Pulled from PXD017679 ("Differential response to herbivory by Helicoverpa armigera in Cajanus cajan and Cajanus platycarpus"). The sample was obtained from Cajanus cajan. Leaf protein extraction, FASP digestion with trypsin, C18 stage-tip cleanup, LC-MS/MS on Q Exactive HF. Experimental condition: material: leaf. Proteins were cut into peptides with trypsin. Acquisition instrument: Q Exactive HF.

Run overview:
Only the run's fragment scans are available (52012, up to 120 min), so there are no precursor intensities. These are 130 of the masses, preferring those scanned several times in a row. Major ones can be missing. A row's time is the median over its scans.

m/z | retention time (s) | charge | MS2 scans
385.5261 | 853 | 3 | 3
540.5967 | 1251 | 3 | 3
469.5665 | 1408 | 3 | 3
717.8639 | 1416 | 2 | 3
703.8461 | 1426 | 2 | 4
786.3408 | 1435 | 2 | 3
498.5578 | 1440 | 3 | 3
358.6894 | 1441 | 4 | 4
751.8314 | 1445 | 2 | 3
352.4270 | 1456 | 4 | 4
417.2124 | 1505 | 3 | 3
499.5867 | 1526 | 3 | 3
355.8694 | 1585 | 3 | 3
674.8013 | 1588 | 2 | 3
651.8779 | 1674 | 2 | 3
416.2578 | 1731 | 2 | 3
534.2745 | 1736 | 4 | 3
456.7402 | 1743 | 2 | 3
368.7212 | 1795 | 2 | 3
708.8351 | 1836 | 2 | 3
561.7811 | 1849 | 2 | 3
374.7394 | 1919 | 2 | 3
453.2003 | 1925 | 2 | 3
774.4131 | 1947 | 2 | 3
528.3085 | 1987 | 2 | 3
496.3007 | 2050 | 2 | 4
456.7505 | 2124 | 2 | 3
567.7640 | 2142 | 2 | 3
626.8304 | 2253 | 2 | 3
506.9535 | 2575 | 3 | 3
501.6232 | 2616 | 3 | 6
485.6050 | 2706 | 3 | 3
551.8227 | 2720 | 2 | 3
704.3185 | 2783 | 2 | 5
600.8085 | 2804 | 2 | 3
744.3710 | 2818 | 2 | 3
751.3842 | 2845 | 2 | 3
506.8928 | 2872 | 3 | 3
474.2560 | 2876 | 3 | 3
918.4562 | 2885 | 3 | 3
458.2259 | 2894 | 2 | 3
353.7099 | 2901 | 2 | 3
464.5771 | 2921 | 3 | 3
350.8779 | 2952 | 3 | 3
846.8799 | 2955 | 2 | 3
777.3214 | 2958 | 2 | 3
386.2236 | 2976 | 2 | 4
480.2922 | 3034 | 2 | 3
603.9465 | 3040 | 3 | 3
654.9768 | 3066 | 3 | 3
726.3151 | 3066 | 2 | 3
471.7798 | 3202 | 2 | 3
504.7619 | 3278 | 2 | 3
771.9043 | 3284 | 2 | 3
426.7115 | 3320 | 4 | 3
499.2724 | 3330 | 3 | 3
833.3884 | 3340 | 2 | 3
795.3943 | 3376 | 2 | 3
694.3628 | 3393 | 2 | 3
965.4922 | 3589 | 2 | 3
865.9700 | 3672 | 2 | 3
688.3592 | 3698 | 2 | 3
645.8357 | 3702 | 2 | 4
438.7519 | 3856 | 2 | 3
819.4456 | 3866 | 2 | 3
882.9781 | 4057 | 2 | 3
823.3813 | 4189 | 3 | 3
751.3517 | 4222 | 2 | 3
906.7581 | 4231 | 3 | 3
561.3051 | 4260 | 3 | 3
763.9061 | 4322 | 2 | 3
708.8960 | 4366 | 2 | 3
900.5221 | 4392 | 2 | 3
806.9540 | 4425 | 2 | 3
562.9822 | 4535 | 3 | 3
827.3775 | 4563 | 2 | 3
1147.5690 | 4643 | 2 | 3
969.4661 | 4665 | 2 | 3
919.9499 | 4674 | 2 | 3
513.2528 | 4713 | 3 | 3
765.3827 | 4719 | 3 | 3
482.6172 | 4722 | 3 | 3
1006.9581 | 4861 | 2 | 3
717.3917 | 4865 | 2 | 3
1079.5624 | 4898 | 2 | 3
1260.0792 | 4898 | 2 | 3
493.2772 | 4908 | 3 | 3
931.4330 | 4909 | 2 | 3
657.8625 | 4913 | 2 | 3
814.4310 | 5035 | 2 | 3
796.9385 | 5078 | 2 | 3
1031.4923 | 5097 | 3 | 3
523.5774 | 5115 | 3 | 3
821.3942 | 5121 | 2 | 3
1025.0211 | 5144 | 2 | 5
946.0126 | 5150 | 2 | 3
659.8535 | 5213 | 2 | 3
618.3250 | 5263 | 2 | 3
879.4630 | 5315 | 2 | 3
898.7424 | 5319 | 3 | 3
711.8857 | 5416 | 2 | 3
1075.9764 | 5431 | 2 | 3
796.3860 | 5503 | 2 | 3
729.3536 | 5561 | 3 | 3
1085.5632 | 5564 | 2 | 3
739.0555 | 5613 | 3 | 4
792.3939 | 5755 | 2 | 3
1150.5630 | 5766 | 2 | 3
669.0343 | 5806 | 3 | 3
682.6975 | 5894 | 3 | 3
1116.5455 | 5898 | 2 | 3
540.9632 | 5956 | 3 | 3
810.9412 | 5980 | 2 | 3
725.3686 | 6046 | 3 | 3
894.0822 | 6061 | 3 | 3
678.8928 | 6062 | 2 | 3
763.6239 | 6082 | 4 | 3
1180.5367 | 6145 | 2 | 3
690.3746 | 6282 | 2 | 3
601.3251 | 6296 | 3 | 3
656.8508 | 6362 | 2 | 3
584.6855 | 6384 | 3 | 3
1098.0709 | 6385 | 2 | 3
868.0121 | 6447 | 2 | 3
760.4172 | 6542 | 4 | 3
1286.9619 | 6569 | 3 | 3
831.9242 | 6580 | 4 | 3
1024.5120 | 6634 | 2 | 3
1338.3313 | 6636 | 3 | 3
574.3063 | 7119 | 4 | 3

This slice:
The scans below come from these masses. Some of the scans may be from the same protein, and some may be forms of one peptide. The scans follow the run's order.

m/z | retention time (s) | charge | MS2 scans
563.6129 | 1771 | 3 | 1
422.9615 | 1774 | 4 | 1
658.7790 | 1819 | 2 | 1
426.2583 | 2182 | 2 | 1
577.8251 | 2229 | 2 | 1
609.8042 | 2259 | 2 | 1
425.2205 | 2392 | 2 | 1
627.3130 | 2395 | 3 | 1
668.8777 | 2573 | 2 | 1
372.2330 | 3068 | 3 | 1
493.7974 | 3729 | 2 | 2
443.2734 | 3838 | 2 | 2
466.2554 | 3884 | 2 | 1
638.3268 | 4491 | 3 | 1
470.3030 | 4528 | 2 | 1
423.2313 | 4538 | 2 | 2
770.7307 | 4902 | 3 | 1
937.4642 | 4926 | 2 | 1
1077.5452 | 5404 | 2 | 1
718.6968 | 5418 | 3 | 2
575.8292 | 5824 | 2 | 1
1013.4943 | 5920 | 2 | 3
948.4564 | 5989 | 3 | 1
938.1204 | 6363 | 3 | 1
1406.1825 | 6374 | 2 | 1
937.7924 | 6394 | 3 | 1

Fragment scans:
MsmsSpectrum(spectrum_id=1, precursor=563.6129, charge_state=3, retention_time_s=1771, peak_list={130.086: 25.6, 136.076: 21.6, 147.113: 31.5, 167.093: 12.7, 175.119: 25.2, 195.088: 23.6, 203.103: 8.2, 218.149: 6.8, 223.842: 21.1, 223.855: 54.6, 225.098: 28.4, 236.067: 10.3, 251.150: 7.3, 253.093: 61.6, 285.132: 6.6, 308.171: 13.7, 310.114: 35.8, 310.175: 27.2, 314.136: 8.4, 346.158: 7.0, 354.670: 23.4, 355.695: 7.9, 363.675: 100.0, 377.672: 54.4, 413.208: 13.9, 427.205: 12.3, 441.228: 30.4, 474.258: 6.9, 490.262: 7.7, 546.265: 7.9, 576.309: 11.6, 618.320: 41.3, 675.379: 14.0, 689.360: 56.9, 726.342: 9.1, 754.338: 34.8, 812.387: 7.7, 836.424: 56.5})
ID: DHGIHGHVFAGAGNTAK (very strong)
Peaks accounted for: y1-NH3 = 130.086; y1 = 147.113; int(HG-CO) = 167.093; int(HG) = 195.088; y2 = 218.149; a2 = 225.098; int(IH) = 251.150; b2 = 253.093; int(HGI) = 308.171; b3 = 310.114; b7++ = 377.672; b8++ = 427.205; y5 = 490.262; y7 = 618.320; y8 = 689.360; a7 = 726.342; b7 = 754.338; y9 = 836.424

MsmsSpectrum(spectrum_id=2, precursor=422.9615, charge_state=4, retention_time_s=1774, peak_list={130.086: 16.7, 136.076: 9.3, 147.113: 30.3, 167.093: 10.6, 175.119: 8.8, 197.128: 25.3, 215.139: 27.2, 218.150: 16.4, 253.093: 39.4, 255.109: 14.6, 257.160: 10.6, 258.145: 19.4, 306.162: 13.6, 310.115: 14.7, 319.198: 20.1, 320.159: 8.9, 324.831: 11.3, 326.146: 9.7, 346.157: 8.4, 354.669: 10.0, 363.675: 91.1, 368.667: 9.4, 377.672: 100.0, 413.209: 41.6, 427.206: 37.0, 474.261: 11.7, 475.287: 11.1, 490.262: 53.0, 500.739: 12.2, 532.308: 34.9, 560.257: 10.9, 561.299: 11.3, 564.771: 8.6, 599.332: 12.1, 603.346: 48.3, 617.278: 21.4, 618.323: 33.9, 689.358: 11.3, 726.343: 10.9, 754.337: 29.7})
Same neutral mass as scan 1, in a different charge state and at about the same time. Recurring here: that scan's b7, b7++, b8++, y1, y2, y5, y7 and y8.
ID: DHGIHGHVFAGAGNTAK (very strong)
Peaks accounted for: y1-NH3 = 130.086; y1 = 147.113; y2 = 218.150; b2 = 253.093; b3 = 310.115; y3 = 319.198; b7-H2O++ = 368.667; b7++ = 377.672; b8++ = 427.206; y5 = 490.262; b9++ = 500.739; b5 = 560.257; y6 = 561.299; b11++ = 564.771; b6 = 617.278; y7 = 618.323; y8 = 689.358; a7 = 726.343; b7 = 754.337

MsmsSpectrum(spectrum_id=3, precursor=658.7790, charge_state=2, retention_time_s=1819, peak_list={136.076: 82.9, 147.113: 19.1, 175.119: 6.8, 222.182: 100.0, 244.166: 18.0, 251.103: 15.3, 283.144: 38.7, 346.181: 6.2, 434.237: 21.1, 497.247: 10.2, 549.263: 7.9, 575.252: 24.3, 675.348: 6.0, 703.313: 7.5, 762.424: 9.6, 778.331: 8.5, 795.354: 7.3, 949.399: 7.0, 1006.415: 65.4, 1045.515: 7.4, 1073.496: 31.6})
ID: YFGGNNDDTASR (very strong)
Peaks accounted for: immonium Y = 136.076; y1 = 175.119; a2 = 283.144; y4 = 434.237; y5 = 549.263; y7 = 778.331; y9 = 949.399; y10 = 1006.415

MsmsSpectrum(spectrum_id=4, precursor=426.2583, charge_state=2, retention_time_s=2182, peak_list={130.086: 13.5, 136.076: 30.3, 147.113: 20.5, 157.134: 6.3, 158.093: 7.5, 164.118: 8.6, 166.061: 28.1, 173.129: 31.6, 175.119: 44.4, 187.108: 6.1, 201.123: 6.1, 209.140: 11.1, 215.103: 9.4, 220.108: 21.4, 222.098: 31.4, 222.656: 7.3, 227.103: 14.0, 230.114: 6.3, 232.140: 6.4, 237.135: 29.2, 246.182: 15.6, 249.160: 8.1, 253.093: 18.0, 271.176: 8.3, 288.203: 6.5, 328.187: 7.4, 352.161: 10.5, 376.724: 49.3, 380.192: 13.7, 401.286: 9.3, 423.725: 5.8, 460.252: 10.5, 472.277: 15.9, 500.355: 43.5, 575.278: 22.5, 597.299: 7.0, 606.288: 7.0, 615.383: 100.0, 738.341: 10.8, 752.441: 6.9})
ID: VHDVLIR (very strong)
Peaks accounted for: y1-NH3 = 158.093; y1 = 175.119; int(DV-CO) = 187.108; a2 = 209.140; int(DV) = 215.103; b2 = 237.135; int(HD) = 253.093; y2-NH3 = 271.176; y2 = 288.203; int(DVL) = 328.187; b3 = 352.161; y6++ = 376.724; y3 = 401.286; y4 = 500.355; y5 = 615.383; y6 = 752.441

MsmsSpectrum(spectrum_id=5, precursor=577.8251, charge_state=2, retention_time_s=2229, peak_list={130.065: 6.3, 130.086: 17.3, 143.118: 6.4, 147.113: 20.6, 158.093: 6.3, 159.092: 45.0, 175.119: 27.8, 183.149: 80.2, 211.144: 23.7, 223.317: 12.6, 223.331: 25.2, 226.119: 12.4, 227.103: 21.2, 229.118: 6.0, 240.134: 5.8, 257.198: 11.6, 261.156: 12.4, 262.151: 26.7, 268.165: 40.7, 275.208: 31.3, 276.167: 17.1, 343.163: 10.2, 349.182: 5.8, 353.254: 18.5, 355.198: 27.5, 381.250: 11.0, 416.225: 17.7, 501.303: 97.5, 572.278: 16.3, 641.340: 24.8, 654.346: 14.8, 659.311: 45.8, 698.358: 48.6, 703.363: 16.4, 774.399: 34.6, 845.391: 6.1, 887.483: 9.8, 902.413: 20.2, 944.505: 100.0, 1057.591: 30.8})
ID: PLGLASDPEKK (very strong)
Peaks accounted for: y1-NH3 = 130.086; y1 = 147.113; a2 = 183.149; b2 = 211.144; int(PE) = 227.103; y2-H2O = 257.198; b3 = 268.165; y2 = 275.208; a4 = 353.254; int(PEK) = 355.198; b4 = 381.250; y4 = 501.303; b7 = 654.346; y6 = 703.363; y7 = 774.399; y8 = 887.483; y9 = 944.505; y10 = 1057.591

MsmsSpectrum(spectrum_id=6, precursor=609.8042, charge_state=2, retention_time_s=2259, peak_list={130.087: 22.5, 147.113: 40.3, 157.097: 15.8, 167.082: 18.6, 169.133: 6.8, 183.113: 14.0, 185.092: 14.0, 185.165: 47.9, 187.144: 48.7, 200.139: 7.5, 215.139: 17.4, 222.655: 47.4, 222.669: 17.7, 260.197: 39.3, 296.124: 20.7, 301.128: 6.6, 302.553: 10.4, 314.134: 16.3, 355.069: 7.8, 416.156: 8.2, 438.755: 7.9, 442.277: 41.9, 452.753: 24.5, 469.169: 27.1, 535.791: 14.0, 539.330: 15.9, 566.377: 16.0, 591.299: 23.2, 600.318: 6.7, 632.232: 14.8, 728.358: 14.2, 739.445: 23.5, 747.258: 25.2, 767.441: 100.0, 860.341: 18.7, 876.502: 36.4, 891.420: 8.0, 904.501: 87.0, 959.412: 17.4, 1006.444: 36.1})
ID: VIDYHSEDIK (very strong)
Peaks accounted for: y1-NH3 = 130.087; y1 = 147.113; a2 = 185.165; y2 = 260.197; int(DYH) = 416.156; int(HSED) = 469.169; y5 = 591.299; y6 = 728.358; y7 = 891.420; b8 = 959.412; y8 = 1006.444

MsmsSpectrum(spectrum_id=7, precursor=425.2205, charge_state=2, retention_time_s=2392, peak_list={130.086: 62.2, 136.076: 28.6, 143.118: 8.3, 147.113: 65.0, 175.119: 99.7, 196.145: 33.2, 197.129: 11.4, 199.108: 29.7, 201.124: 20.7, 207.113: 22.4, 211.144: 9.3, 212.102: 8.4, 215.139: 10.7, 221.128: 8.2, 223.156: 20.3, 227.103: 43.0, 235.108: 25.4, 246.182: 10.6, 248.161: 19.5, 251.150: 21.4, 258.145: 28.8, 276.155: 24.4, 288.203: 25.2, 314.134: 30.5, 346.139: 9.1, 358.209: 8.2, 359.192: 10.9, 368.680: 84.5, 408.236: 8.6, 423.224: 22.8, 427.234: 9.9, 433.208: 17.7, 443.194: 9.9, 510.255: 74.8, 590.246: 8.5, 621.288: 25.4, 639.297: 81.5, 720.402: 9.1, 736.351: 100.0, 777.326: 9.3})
ID: LPESFEK (very strong)
Peaks accounted for: y1-NH3 = 130.086; y1 = 147.113; int(PE-CO) = 199.108; int(SF-CO) = 207.113; b2 = 211.144; int(PE) = 227.103; int(SF) = 235.108; y2-H2O = 258.145; y2 = 276.155; int(PES) = 314.134; y6++ = 368.680; y3 = 423.224; y4 = 510.255; int(PESFE) = 590.246; y5-H2O = 621.288; y5 = 639.297; y6 = 736.351

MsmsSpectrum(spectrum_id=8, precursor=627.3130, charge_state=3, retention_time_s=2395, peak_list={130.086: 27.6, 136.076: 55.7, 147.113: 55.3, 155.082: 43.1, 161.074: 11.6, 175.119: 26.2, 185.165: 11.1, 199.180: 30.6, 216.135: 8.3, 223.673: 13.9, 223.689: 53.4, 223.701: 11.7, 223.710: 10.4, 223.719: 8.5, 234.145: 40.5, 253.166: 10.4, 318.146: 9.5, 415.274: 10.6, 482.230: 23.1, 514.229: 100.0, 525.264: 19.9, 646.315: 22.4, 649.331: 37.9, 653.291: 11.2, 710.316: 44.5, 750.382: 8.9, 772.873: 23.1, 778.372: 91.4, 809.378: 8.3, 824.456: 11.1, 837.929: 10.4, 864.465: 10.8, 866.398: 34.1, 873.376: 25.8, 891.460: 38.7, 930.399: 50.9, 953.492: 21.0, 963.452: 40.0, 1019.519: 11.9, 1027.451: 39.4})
ID: no peptide assigned

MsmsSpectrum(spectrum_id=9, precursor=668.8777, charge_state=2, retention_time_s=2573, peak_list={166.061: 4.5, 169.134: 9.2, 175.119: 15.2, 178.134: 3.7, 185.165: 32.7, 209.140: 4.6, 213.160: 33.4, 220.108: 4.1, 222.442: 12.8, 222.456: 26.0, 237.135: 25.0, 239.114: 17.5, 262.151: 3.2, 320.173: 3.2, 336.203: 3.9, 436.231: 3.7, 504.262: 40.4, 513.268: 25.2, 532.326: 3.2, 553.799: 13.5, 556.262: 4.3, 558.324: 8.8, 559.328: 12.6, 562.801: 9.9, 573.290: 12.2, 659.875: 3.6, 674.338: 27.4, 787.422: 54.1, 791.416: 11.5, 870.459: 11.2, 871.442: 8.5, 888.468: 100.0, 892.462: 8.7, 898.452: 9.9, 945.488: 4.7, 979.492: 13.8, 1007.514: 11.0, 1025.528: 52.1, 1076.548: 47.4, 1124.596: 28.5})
ID: IVVHTLTHNFR (very strong)
Peaks accounted for: y1 = 175.119; a2 = 185.165; int(VH-CO) = 209.140; b2 = 213.160; int(VH) = 237.135; int(HT) = 239.114; int(VVH) = 336.203; y3 = 436.231; y8-H2O++ = 504.262; y8++ = 513.268; b5-H2O = 532.326; y9-H2O++ = 553.799; y4-NH3 = 556.262; y9++ = 562.801; y4 = 573.290; p-H2O++ = 659.875; y5 = 674.338; y6 = 787.422; y7-H2O = 870.459; y7-NH3 = 871.442; y7 = 888.468; y8-H2O = 1007.514; y8 = 1025.528; y9 = 1124.596

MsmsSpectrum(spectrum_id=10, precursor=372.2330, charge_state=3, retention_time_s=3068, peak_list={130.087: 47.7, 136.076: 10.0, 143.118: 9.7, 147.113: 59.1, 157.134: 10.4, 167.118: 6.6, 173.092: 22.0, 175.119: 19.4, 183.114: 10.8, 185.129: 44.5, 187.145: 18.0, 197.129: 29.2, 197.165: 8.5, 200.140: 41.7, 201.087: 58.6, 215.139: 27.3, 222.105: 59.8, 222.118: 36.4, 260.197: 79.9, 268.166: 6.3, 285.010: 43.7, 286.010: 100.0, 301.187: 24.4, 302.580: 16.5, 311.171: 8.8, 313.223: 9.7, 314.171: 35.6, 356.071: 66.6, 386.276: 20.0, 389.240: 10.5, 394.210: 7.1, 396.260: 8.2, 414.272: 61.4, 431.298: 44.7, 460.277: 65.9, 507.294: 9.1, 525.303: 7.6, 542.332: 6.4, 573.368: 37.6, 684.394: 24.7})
ID: KATLQLAEIK (very strong)
Peaks accounted for: y1-NH3 = 130.087; y1 = 147.113; int(LA-CO) = 157.134; int(AT) = 173.092; b2-NH3 = 183.114; int(LA) = 185.129; int(TL-CO) = 187.145; int(TL-H2O) = 197.129; b2 = 200.140; int(AE) = 201.087; int(TL) = 215.139; y2 = 260.197; b3 = 301.187; int(LAE) = 314.171; a4 = 386.276; y3 = 389.240; b4-H2O = 396.260; b4 = 414.272; y4 = 460.277; b5-NH3 = 525.303; b5 = 542.332; y5 = 573.368; y6-NH3 = 684.394

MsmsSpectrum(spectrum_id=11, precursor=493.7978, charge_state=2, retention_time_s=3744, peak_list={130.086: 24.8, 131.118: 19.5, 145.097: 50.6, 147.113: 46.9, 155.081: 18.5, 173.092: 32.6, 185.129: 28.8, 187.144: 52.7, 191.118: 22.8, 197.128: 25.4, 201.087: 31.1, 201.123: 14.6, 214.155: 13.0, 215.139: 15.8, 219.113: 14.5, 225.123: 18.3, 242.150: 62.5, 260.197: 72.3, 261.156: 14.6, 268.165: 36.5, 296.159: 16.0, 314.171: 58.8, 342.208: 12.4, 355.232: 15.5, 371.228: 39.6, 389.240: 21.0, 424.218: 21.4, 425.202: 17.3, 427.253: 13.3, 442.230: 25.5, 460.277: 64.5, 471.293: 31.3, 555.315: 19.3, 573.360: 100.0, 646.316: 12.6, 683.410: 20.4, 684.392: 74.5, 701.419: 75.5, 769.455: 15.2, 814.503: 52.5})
Relative to scan 10, this peptide measures about 128.10 Da lighter. The peaks in common include scan 10's y1, y2, y3, y4 and y5. Shifted by that mass: that scan's b3 to 173.092 (b2 here).
ID: ATLQLAEIK (very strong)
Peaks accounted for: y1-NH3 = 130.086; a2 = 145.097; y1 = 147.113; b2-H2O = 155.081; b2 = 173.092; int(LA) = 185.129; int(TL-CO) = 187.144; int(TL-H2O) = 197.128; int(AE) = 201.087; int(LQ-CO) = 214.155; int(TL) = 215.139; int(LQ) = 242.150; y2 = 260.197; b3-H2O = 268.165; int(LAE-H2O) = 296.159; int(LAE) = 314.171; y6-H2O++ = 342.208; int(LQL) = 355.232; y3-H2O = 371.228; y3 = 389.240; int(LAEI) = 427.253; int(QLAE) = 442.230; y4 = 460.277; y5 = 573.360; y6-H2O = 683.410; y6-NH3 = 684.392; y6 = 701.419; y7 = 814.503

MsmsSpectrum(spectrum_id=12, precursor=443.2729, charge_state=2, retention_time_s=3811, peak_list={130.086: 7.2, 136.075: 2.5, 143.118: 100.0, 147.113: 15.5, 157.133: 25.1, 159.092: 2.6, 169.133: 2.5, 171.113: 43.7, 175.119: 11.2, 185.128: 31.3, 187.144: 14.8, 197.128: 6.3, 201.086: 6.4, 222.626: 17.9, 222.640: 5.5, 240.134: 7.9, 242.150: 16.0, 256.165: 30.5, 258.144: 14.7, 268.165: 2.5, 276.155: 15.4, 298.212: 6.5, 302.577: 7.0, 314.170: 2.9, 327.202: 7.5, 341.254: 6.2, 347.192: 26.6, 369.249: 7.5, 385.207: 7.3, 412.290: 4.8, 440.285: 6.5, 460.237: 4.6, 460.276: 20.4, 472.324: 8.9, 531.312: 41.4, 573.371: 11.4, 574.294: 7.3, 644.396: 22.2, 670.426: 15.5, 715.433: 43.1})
ID: GLALALAEK (very strong)
Peaks accounted for: y1-NH3 = 130.086; a2 = 143.118; y1 = 147.113; int(LA-CO) = 157.133; b2 = 171.113; int(LA) = 185.128; int(AE) = 201.086; b3 = 242.150; int(ALA) = 256.165; y2-H2O = 258.144; y2 = 276.155; int(LAL) = 298.212; int(LAE) = 314.170; y3 = 347.192; int(LALA) = 369.249; int(ALAE) = 385.207; y4 = 460.276; y5 = 531.312; y6 = 644.396; y7 = 715.433

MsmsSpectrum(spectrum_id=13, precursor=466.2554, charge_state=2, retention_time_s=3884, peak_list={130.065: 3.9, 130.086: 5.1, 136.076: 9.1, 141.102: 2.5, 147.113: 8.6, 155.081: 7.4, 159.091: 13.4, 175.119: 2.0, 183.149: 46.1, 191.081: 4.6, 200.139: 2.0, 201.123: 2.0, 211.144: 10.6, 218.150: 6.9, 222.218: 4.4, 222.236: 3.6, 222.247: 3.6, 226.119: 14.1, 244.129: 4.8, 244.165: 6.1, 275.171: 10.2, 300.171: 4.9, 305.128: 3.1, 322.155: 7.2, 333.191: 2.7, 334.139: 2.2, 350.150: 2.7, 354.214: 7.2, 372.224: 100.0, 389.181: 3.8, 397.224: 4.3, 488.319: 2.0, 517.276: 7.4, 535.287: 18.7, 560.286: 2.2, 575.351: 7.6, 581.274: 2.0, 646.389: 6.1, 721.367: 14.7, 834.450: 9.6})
ID: PLWYPGAK (very strong)
Peaks accounted for: y1-NH3 = 130.086; immonium Y = 136.076; y1 = 147.113; int(PG) = 155.081; immonium W = 159.091; a2 = 183.149; y2-H2O = 200.139; y2-NH3 = 201.123; b2 = 211.144; y2 = 218.150; int(PGA) = 226.119; y3 = 275.171; int(LW) = 300.171; int(WY-CO) = 322.155; int(WY) = 350.150; y4-H2O = 354.214; y4 = 372.224; int(YPGA) = 389.181; b3 = 397.224; y5 = 535.287; b4 = 560.286; y6 = 721.367; y7 = 834.450

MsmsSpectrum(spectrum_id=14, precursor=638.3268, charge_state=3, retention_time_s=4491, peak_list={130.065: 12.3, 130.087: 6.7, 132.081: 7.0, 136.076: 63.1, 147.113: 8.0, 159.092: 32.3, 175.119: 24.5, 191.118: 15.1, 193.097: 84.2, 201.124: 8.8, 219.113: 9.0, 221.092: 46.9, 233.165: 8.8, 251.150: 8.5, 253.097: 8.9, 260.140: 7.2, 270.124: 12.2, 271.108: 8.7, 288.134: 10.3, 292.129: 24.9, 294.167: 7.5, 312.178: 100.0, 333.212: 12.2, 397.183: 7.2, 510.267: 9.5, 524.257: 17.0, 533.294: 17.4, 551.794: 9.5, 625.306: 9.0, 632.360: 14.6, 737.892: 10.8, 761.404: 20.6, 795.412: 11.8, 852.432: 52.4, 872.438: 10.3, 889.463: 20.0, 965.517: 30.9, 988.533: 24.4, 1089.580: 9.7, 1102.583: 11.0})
ID: GYAFLSATHLGGLTPDHR (very strong)
Peaks accounted for: immonium Y = 136.076; y1 = 175.119; int(AF-CO) = 191.118; a2 = 193.097; int(LS) = 201.124; int(AF) = 219.113; b2 = 221.092; int(HL) = 251.150; b3 = 292.129; y2-H2O = 294.167; y2 = 312.178; int(SATH) = 397.183; y4 = 524.257; y10++ = 551.794; y5 = 625.306; y14++ = 737.892; y7 = 795.412; y8 = 852.432; y9 = 965.517; y10 = 1102.583
Further peaks fit a co-eluting peptide: WTVQEVAESVK [z=2] - y1 = 147.113; b2 = 288.134; y3 = 333.212; y5 = 533.294; y6 = 632.360; y7 = 761.404; y8 = 889.463; y9 = 988.533; y10 = 1089.580

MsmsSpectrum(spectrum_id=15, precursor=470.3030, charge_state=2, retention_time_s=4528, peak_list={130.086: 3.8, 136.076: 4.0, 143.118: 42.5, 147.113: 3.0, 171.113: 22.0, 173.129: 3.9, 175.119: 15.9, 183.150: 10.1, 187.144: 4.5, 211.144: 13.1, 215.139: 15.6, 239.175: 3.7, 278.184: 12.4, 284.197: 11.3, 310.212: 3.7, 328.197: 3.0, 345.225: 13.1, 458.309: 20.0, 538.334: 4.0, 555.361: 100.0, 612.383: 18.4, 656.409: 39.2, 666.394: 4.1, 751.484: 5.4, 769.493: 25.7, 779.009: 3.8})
ID: GLLTPLVAR (very strong)
Peaks accounted for: a2 = 143.118; b2 = 171.113; y1 = 175.119; int(PL-CO) = 183.150; int(LT-CO) = 187.144; int(PL) = 211.144; int(LT) = 215.139; y5++ = 278.184; b3 = 284.197; int(PLV) = 310.212; y3-NH3 = 328.197; y3 = 345.225; y4 = 458.309; y5-NH3 = 538.334; y5 = 555.361; y6 = 656.409; y7-H2O = 751.484; y7 = 769.493

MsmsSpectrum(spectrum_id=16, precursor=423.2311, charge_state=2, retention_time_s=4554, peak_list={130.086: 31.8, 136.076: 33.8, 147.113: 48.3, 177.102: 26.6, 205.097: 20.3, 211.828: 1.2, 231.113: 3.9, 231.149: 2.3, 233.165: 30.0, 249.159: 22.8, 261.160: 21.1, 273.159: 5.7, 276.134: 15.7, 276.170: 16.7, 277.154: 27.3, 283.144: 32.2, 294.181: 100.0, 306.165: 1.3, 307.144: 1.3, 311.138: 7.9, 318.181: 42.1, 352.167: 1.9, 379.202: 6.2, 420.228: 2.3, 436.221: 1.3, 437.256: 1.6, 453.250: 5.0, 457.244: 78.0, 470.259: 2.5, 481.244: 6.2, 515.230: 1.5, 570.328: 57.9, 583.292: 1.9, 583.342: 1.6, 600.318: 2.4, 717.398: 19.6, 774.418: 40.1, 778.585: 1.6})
ID: no reliable match

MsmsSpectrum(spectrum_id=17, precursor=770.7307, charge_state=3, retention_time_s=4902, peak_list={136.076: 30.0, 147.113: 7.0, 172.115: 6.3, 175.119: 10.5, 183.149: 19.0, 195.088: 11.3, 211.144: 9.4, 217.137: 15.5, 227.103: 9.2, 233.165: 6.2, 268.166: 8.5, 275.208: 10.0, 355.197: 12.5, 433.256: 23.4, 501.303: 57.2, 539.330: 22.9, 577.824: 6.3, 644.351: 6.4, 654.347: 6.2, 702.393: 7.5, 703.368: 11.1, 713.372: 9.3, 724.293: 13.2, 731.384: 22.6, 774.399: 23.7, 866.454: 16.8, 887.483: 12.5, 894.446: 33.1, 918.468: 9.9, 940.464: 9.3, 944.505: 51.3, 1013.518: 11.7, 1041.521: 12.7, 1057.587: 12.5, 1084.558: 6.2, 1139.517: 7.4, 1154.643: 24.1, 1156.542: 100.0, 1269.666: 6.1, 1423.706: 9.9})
Against scan 5, this peptide measures about 1155.53 Da heavier. The peaks in common include that scan's y1, y2, y4, y6, y7, y8, y9 and y10. Moved by the same mass: scan 5's b3 to 1423.706 (b13 here).
ID: RLYPGGSYFDPLGLASDPEKK (very strong)
Peaks accounted for: immonium Y = 136.076; y1 = 147.113; int(PL-CO) = 183.149; int(PL) = 211.144; int(PE) = 227.103; int(PLG) = 268.166; y2 = 275.208; int(PEK) = 355.197; b3 = 433.256; y4 = 501.303; y11++ = 577.824; b6 = 644.351; y6 = 703.368; b7-H2O = 713.372; b7 = 731.384; y7 = 774.399; a8 = 866.454; y8 = 887.483; b8 = 894.446; y9 = 944.505; a9 = 1013.518; b9 = 1041.521; y10 = 1057.587; b10-NH3 = 1139.517; y11 = 1154.643; b10 = 1156.542; y12 = 1269.666; b13 = 1423.706

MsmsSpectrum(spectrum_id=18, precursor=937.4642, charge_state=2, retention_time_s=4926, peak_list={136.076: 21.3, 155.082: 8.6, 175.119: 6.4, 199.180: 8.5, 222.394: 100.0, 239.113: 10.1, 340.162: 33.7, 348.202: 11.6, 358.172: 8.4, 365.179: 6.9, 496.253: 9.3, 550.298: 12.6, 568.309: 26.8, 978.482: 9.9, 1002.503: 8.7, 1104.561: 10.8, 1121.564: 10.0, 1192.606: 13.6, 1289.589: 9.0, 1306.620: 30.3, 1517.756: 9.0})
ID: GPLNNWATHLSDPLHTT (strong)
Peaks accounted for: b2 = 155.082; int(TH) = 239.113; y3-H2O = 340.162; int(PLH) = 348.202; y3 = 358.172; b4-NH3 = 365.179; b5 = 496.253; y5-H2O = 550.298; y5 = 568.309; y9-H2O = 1002.503; b10 = 1104.561; y10 = 1121.564; y11 = 1192.606; b12-NH3 = 1289.589; b12 = 1306.620

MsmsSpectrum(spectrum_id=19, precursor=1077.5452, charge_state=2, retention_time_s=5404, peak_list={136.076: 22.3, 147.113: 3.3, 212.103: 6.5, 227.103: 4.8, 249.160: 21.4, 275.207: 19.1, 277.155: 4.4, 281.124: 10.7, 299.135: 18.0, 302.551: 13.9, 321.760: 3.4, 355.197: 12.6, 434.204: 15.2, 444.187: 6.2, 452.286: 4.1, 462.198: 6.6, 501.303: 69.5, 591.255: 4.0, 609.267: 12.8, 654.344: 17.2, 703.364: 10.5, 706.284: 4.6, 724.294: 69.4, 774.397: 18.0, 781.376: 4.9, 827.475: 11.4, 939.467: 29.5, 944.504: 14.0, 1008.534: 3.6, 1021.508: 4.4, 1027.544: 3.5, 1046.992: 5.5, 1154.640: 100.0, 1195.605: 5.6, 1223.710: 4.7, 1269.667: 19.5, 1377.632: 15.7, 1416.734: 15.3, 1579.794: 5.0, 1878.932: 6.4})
Against scan 17, the neutral mass is about 156.09 Da lighter. Recurring here: that scan's y1, y2, y4, y6, y7, y9, y11 and y12. Moved by the same mass: scan 17's b3 to 277.155 (b2 here).
ID: LYPGGSYFDPLGLASDPEKK (very strong)
Peaks accounted for: immonium Y = 136.076; y1 = 147.113; int(PGG) = 212.103; int(PE) = 227.103; a2 = 249.160; y2 = 275.207; b2 = 277.155; int(PGGS) = 299.135; int(PEK) = 355.197; int(PLGLA) = 452.286; int(PGGSY) = 462.198; y4 = 501.303; int(PGGSYF) = 609.267; y6 = 703.364; y7 = 774.397; y18++ = 939.467; y9 = 944.504; y11 = 1154.640; y12 = 1269.667; y13 = 1416.734; y14 = 1579.794

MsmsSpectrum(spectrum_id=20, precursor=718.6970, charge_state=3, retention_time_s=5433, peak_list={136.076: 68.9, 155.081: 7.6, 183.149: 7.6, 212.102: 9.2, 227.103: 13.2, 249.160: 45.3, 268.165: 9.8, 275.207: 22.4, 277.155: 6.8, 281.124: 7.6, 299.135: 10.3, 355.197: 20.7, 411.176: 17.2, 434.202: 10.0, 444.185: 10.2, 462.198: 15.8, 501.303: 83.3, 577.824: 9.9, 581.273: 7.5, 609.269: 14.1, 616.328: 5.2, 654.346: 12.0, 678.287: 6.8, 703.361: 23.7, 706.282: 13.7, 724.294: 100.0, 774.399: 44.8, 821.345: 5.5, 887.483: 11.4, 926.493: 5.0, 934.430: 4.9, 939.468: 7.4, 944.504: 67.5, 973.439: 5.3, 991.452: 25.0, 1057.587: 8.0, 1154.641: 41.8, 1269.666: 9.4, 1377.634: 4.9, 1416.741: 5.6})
The same neutral mass as scan 19, in a different charge state and at about the same time. Shared peaks include scan 19's y4, y6, y7, y9, y11, y12, y13 and y18++.
ID: LYPGGSYFDPLGLASDPEKK (very strong)
Peaks accounted for: immonium Y = 136.076; int(PG) = 155.081; int(PGG) = 212.102; int(PE) = 227.103; a2 = 249.160; int(PLG) = 268.165; y2 = 275.207; b2 = 277.155; int(PGGS) = 299.135; int(PEK) = 355.197; int(PGGSY) = 462.198; y4 = 501.303; y11++ = 577.824; int(PGGSYF) = 609.269; y5 = 616.328; y6 = 703.361; y7 = 774.399; y8 = 887.483; y9-H2O = 926.493; y18++ = 939.468; y9 = 944.504; y10 = 1057.587; y11 = 1154.641; y12 = 1269.666; y13 = 1416.741

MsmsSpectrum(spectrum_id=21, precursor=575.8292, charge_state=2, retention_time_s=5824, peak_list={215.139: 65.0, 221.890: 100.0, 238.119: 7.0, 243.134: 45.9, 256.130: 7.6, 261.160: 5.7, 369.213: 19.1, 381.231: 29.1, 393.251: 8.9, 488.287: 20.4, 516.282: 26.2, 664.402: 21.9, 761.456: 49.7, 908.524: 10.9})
ID: LEFPSALFVK (strong)
Peaks accounted for: a2 = 215.139; int(PSA-H2O) = 238.119; b2 = 243.134; int(PSA) = 256.130; int(LF) = 261.160; int(PSAL) = 369.213; y7++ = 381.231; y3 = 393.251; int(PSALF) = 516.282; y6 = 664.402; y7 = 761.456; y8 = 908.524

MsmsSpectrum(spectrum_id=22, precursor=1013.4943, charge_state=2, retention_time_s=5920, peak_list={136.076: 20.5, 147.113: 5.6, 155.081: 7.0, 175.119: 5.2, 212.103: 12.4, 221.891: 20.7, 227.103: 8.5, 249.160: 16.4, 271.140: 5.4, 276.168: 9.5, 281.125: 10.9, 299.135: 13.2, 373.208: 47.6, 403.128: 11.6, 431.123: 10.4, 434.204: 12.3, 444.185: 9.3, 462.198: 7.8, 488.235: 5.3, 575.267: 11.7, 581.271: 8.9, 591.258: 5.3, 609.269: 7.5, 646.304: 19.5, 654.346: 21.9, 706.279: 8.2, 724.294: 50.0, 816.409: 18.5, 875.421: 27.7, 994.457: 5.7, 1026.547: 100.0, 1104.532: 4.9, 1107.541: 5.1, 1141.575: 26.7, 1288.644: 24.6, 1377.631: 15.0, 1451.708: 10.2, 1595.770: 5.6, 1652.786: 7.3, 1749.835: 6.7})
Relative to scan 20, this peptide measures about 128.10 Da lighter. Moved by the same mass: that scan's y2 to 147.113 (y1 here), y4 to 373.208 (y3 here), y5 to 488.235 (y4 here), y6 to 575.267 (y5 here), y7 to 646.304 (y6 here).
ID: LYPGGSYFDPLGLASDPEK (very strong)
Peaks accounted for: immonium Y = 136.076; y1 = 147.113; int(PG) = 155.081; int(PGG) = 212.103; int(PE) = 227.103; a2 = 249.160; int(PGGS) = 299.135; y3 = 373.208; int(PGGSY) = 462.198; y4 = 488.235; y5 = 575.267; int(PGGSYF) = 609.269; y6 = 646.304; y8 = 816.409; y17++ = 875.421; y10 = 1026.547; y11 = 1141.575; y12 = 1288.644; y15 = 1595.770; y16 = 1652.786; y17 = 1749.835

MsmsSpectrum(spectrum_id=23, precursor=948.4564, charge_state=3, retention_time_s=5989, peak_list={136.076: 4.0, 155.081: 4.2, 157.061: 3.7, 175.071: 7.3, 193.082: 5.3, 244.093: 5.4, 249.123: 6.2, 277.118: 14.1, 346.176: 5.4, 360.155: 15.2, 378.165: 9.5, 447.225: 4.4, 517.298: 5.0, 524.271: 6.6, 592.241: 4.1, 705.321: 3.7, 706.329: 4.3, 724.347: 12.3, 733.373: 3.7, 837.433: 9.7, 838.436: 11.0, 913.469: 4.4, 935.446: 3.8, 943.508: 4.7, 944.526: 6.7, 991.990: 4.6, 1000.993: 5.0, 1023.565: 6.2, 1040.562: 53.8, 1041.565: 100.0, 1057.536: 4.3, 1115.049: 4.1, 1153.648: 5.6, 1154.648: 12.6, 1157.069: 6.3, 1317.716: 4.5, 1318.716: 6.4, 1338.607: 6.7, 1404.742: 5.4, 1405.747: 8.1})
ID: GPLNNW[Dioxidation]ATHLSDPLHTTIIDTFSSSS (very weak)
Peaks accounted for: b2 = 155.081; y2-H2O = 175.071; y2 = 193.082; b17-H2O++ = 935.446; b18-H2O++ = 991.990; b18++ = 1000.993; b19++ = 1057.536; b20++ = 1115.049; b21-NH3++ = 1157.069; b12 = 1338.607

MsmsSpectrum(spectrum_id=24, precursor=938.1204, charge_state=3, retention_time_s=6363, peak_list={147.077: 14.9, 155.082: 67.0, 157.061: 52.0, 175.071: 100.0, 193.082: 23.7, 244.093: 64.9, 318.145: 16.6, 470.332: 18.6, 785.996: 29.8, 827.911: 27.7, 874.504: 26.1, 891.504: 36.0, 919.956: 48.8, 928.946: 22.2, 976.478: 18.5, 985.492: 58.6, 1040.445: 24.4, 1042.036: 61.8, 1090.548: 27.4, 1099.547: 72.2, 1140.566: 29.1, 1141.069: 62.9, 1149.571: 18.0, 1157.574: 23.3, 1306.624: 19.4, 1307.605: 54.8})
ID: GPLN[Deamidated]NWATHLSDPLHTTIIDTFSSSS (weak); alternatively GPLNN[Deamidated]WATHLSDPLHTTIIDTFSSSS (very weak)
The doubt is over which residue is modified.
Peaks accounted for, assuming the first: b2 = 155.082; y2-H2O = 175.071; y2 = 193.082; b15++ = 827.911; b17-H2O++ = 919.956; b17++ = 928.946; b18-H2O++ = 976.478; b18++ = 985.492; b19++ = 1042.036; b20-H2O++ = 1090.548; b20++ = 1099.547; b21-H2O++ = 1141.069; b12 = 1307.605

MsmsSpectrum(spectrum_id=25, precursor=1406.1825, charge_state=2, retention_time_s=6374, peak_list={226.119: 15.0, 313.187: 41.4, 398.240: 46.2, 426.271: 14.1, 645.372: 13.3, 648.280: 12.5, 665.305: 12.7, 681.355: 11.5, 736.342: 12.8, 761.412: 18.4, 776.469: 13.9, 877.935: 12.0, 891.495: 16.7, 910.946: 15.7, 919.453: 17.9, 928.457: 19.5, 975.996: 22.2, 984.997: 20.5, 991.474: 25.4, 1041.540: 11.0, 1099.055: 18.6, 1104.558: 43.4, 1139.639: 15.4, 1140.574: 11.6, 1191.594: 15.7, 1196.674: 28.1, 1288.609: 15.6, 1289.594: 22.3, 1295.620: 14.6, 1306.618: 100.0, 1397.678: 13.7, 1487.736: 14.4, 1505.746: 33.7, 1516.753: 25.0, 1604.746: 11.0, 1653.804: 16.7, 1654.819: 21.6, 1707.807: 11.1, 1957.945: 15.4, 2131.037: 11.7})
Compared with scan 18, the neutral mass is about 937.44 Da heavier. The peaks in common include that scan's b10 and b12. Shifted by that mass: scan 18's y3 to 1295.620 (y12 here), y5 to 1505.746 (y14 here).
ID: GPLNNWATHLSDPLHTTIIDTFSSSS (strong)
Peaks accounted for: b6-NH3 = 665.305; b7-NH3 = 736.342; b16++ = 877.935; y17++ = 910.946; b17-H2O++ = 919.453; b17++ = 928.457; b18-H2O++ = 975.996; b18++ = 984.997; b9 = 991.474; b19++ = 1041.540; b20++ = 1099.055; b10 = 1104.558; b21-H2O++ = 1140.574; b11 = 1191.594; b12-H2O = 1288.609; b12-NH3 = 1289.594; y12 = 1295.620; b12 = 1306.618; p-NH3++ = 1397.678; y14-H2O = 1487.736; y14 = 1505.746; b14 = 1516.753; b15 = 1653.804; b15 13C = 1654.819; y16 = 1707.807; y18 = 1957.945

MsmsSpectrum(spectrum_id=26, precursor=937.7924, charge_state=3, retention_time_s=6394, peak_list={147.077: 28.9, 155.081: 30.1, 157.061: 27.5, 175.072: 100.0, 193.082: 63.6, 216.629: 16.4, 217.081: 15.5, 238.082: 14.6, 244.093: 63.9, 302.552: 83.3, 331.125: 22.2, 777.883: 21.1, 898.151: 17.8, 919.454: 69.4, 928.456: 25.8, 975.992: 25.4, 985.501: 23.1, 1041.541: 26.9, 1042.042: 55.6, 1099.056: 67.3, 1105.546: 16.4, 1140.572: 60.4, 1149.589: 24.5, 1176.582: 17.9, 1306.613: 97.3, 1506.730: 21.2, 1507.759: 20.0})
The same neutral mass as scan 25, in a different charge state and at about the same time. The peaks in common include that scan's b12, b17++, b19++ and b20++.
ID: GPLNNWATHLSDPLHTTIIDTFSSSS (strong)
Peaks accounted for: b2 = 155.081; y2-H2O = 175.072; y2 = 193.082; int(DT) = 217.081; b17-H2O++ = 919.454; b17++ = 928.456; b18-H2O++ = 975.992; b19++ = 1041.541; b19++ 13C = 1042.042; b20++ = 1099.056; b21-H2O++ = 1140.572; b12 = 1306.613

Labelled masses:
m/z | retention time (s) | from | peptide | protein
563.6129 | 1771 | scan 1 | DHGIHGHVFAGAGNTAK | Sorting and assembly machinery component 50 isogeny (A0A151SNS2)
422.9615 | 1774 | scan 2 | DHGIHGHVFAGAGNTAK | Sorting and assembly machinery component 50 isogeny (A0A151SNS2)
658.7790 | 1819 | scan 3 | YFGGNNDDTASR | Zinc-binding alcohol dehydrogenase domain-containing protein 2 (A0A151UAK0)
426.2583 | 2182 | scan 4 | VHDVLIR | Sorting and assembly machinery component 50 isogeny (A0A151SNS2)
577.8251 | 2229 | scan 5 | PLGLASDPEKK | Chlorophyll a-b binding protein, chloroplastic (A0A151SGA6)
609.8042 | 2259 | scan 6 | VIDYHSEDIK | Zinc-binding alcohol dehydrogenase domain-containing protein 2 (A0A151UAK0)
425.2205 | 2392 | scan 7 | LPESFEK | Zinc-binding alcohol dehydrogenase domain-containing protein 2 (A0A151UAK0)
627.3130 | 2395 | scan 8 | no label | -
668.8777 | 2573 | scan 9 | IVVHTLTHNFR | Zinc-binding alcohol dehydrogenase domain-containing protein 2 (A0A151UAK0)
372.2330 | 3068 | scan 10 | KATLQLAEIK | Chlorophyll a-b binding protein, chloroplastic (A0A151SGA6)
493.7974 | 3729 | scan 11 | ATLQLAEIK | Chlorophyll a-b binding protein, chloroplastic (A0A151SGA6)
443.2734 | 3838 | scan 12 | GLALALAEK | Zinc-binding alcohol dehydrogenase domain-containing protein 2 (A0A151UAK0)
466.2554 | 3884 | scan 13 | PLWYPGAK | Chlorophyll a-b binding protein, chloroplastic (A0A151SGA6)
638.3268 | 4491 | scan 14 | GYAFLSATHLGGLTPDHR | Sorting and assembly machinery component 50 isogeny (A0A151SNS2)
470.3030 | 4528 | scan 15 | GLLTPLVAR | Sorting and assembly machinery component 50 isogeny (A0A151SNS2)
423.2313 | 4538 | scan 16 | no label | -
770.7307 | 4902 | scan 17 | RLYPGGSYFDPLGLASDPEKK | Chlorophyll a-b binding protein, chloroplastic (A0A151SGA6)
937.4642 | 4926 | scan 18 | GPLNNWATHLSDPLHTT | Chlorophyll a-b binding protein, chloroplastic (A0A151SGA6)
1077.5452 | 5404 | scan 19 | LYPGGSYFDPLGLASDPEKK | Chlorophyll a-b binding protein, chloroplastic (A0A151SGA6)
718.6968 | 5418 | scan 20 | LYPGGSYFDPLGLASDPEKK | Chlorophyll a-b binding protein, chloroplastic (A0A151SGA6)
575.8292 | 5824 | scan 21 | LEFPSALFVK | Zinc-binding alcohol dehydrogenase domain-containing protein 2 (A0A151UAK0)
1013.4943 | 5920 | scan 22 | LYPGGSYFDPLGLASDPEK | Chlorophyll a-b binding protein, chloroplastic (A0A151SGA6)
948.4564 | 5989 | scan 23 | GPLNNW[Dioxidation]ATHLSDPLHTTIIDTFSSSS (only a guess) | Chlorophyll a-b binding protein, chloroplastic (A0A151SGA6), if the peptide is right
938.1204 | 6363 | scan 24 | GPLN[Deamidated]NWATHLSDPLHTTIIDTFSSSS (site uncertain) | Chlorophyll a-b binding protein, chloroplastic (A0A151SGA6)
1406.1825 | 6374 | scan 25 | GPLNNWATHLSDPLHTTIIDTFSSSS | Chlorophyll a-b binding protein, chloroplastic (A0A151SGA6)
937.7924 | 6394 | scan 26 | GPLNNWATHLSDPLHTTIIDTFSSSS | Chlorophyll a-b binding protein, chloroplastic (A0A151SGA6)

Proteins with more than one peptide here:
- Scans 1, 2, 4, 14 and 15: 4 peptides of Sorting and assembly machinery component 50 isogeny (KK1_002731, A0A151SNS2). These scans cover residues 76-82, 214-222, 305-322 and 448-464 of its 527 residues.
- Scans 3, 6, 7, 9, 12 and 21: 6 peptides of Zinc-binding alcohol dehydrogenase domain-containing protein 2 (KK1_020583, A0A151UAK0). These scans cover residues 21-29, 61-70, 283-300, 340-351 and 480-489 of its 633 residues.
- Scans 5, 10, 11, 13, 17, 18, 19, 20, 22, 24, 25 and 26: 9 peptides of Chlorophyll a-b binding protein, chloroplastic (KK1_024397, A0A151SGA6). These scans cover residues 50-57, 163-192 and 214-239 of its 239 residues. Scan 23 may belong here too.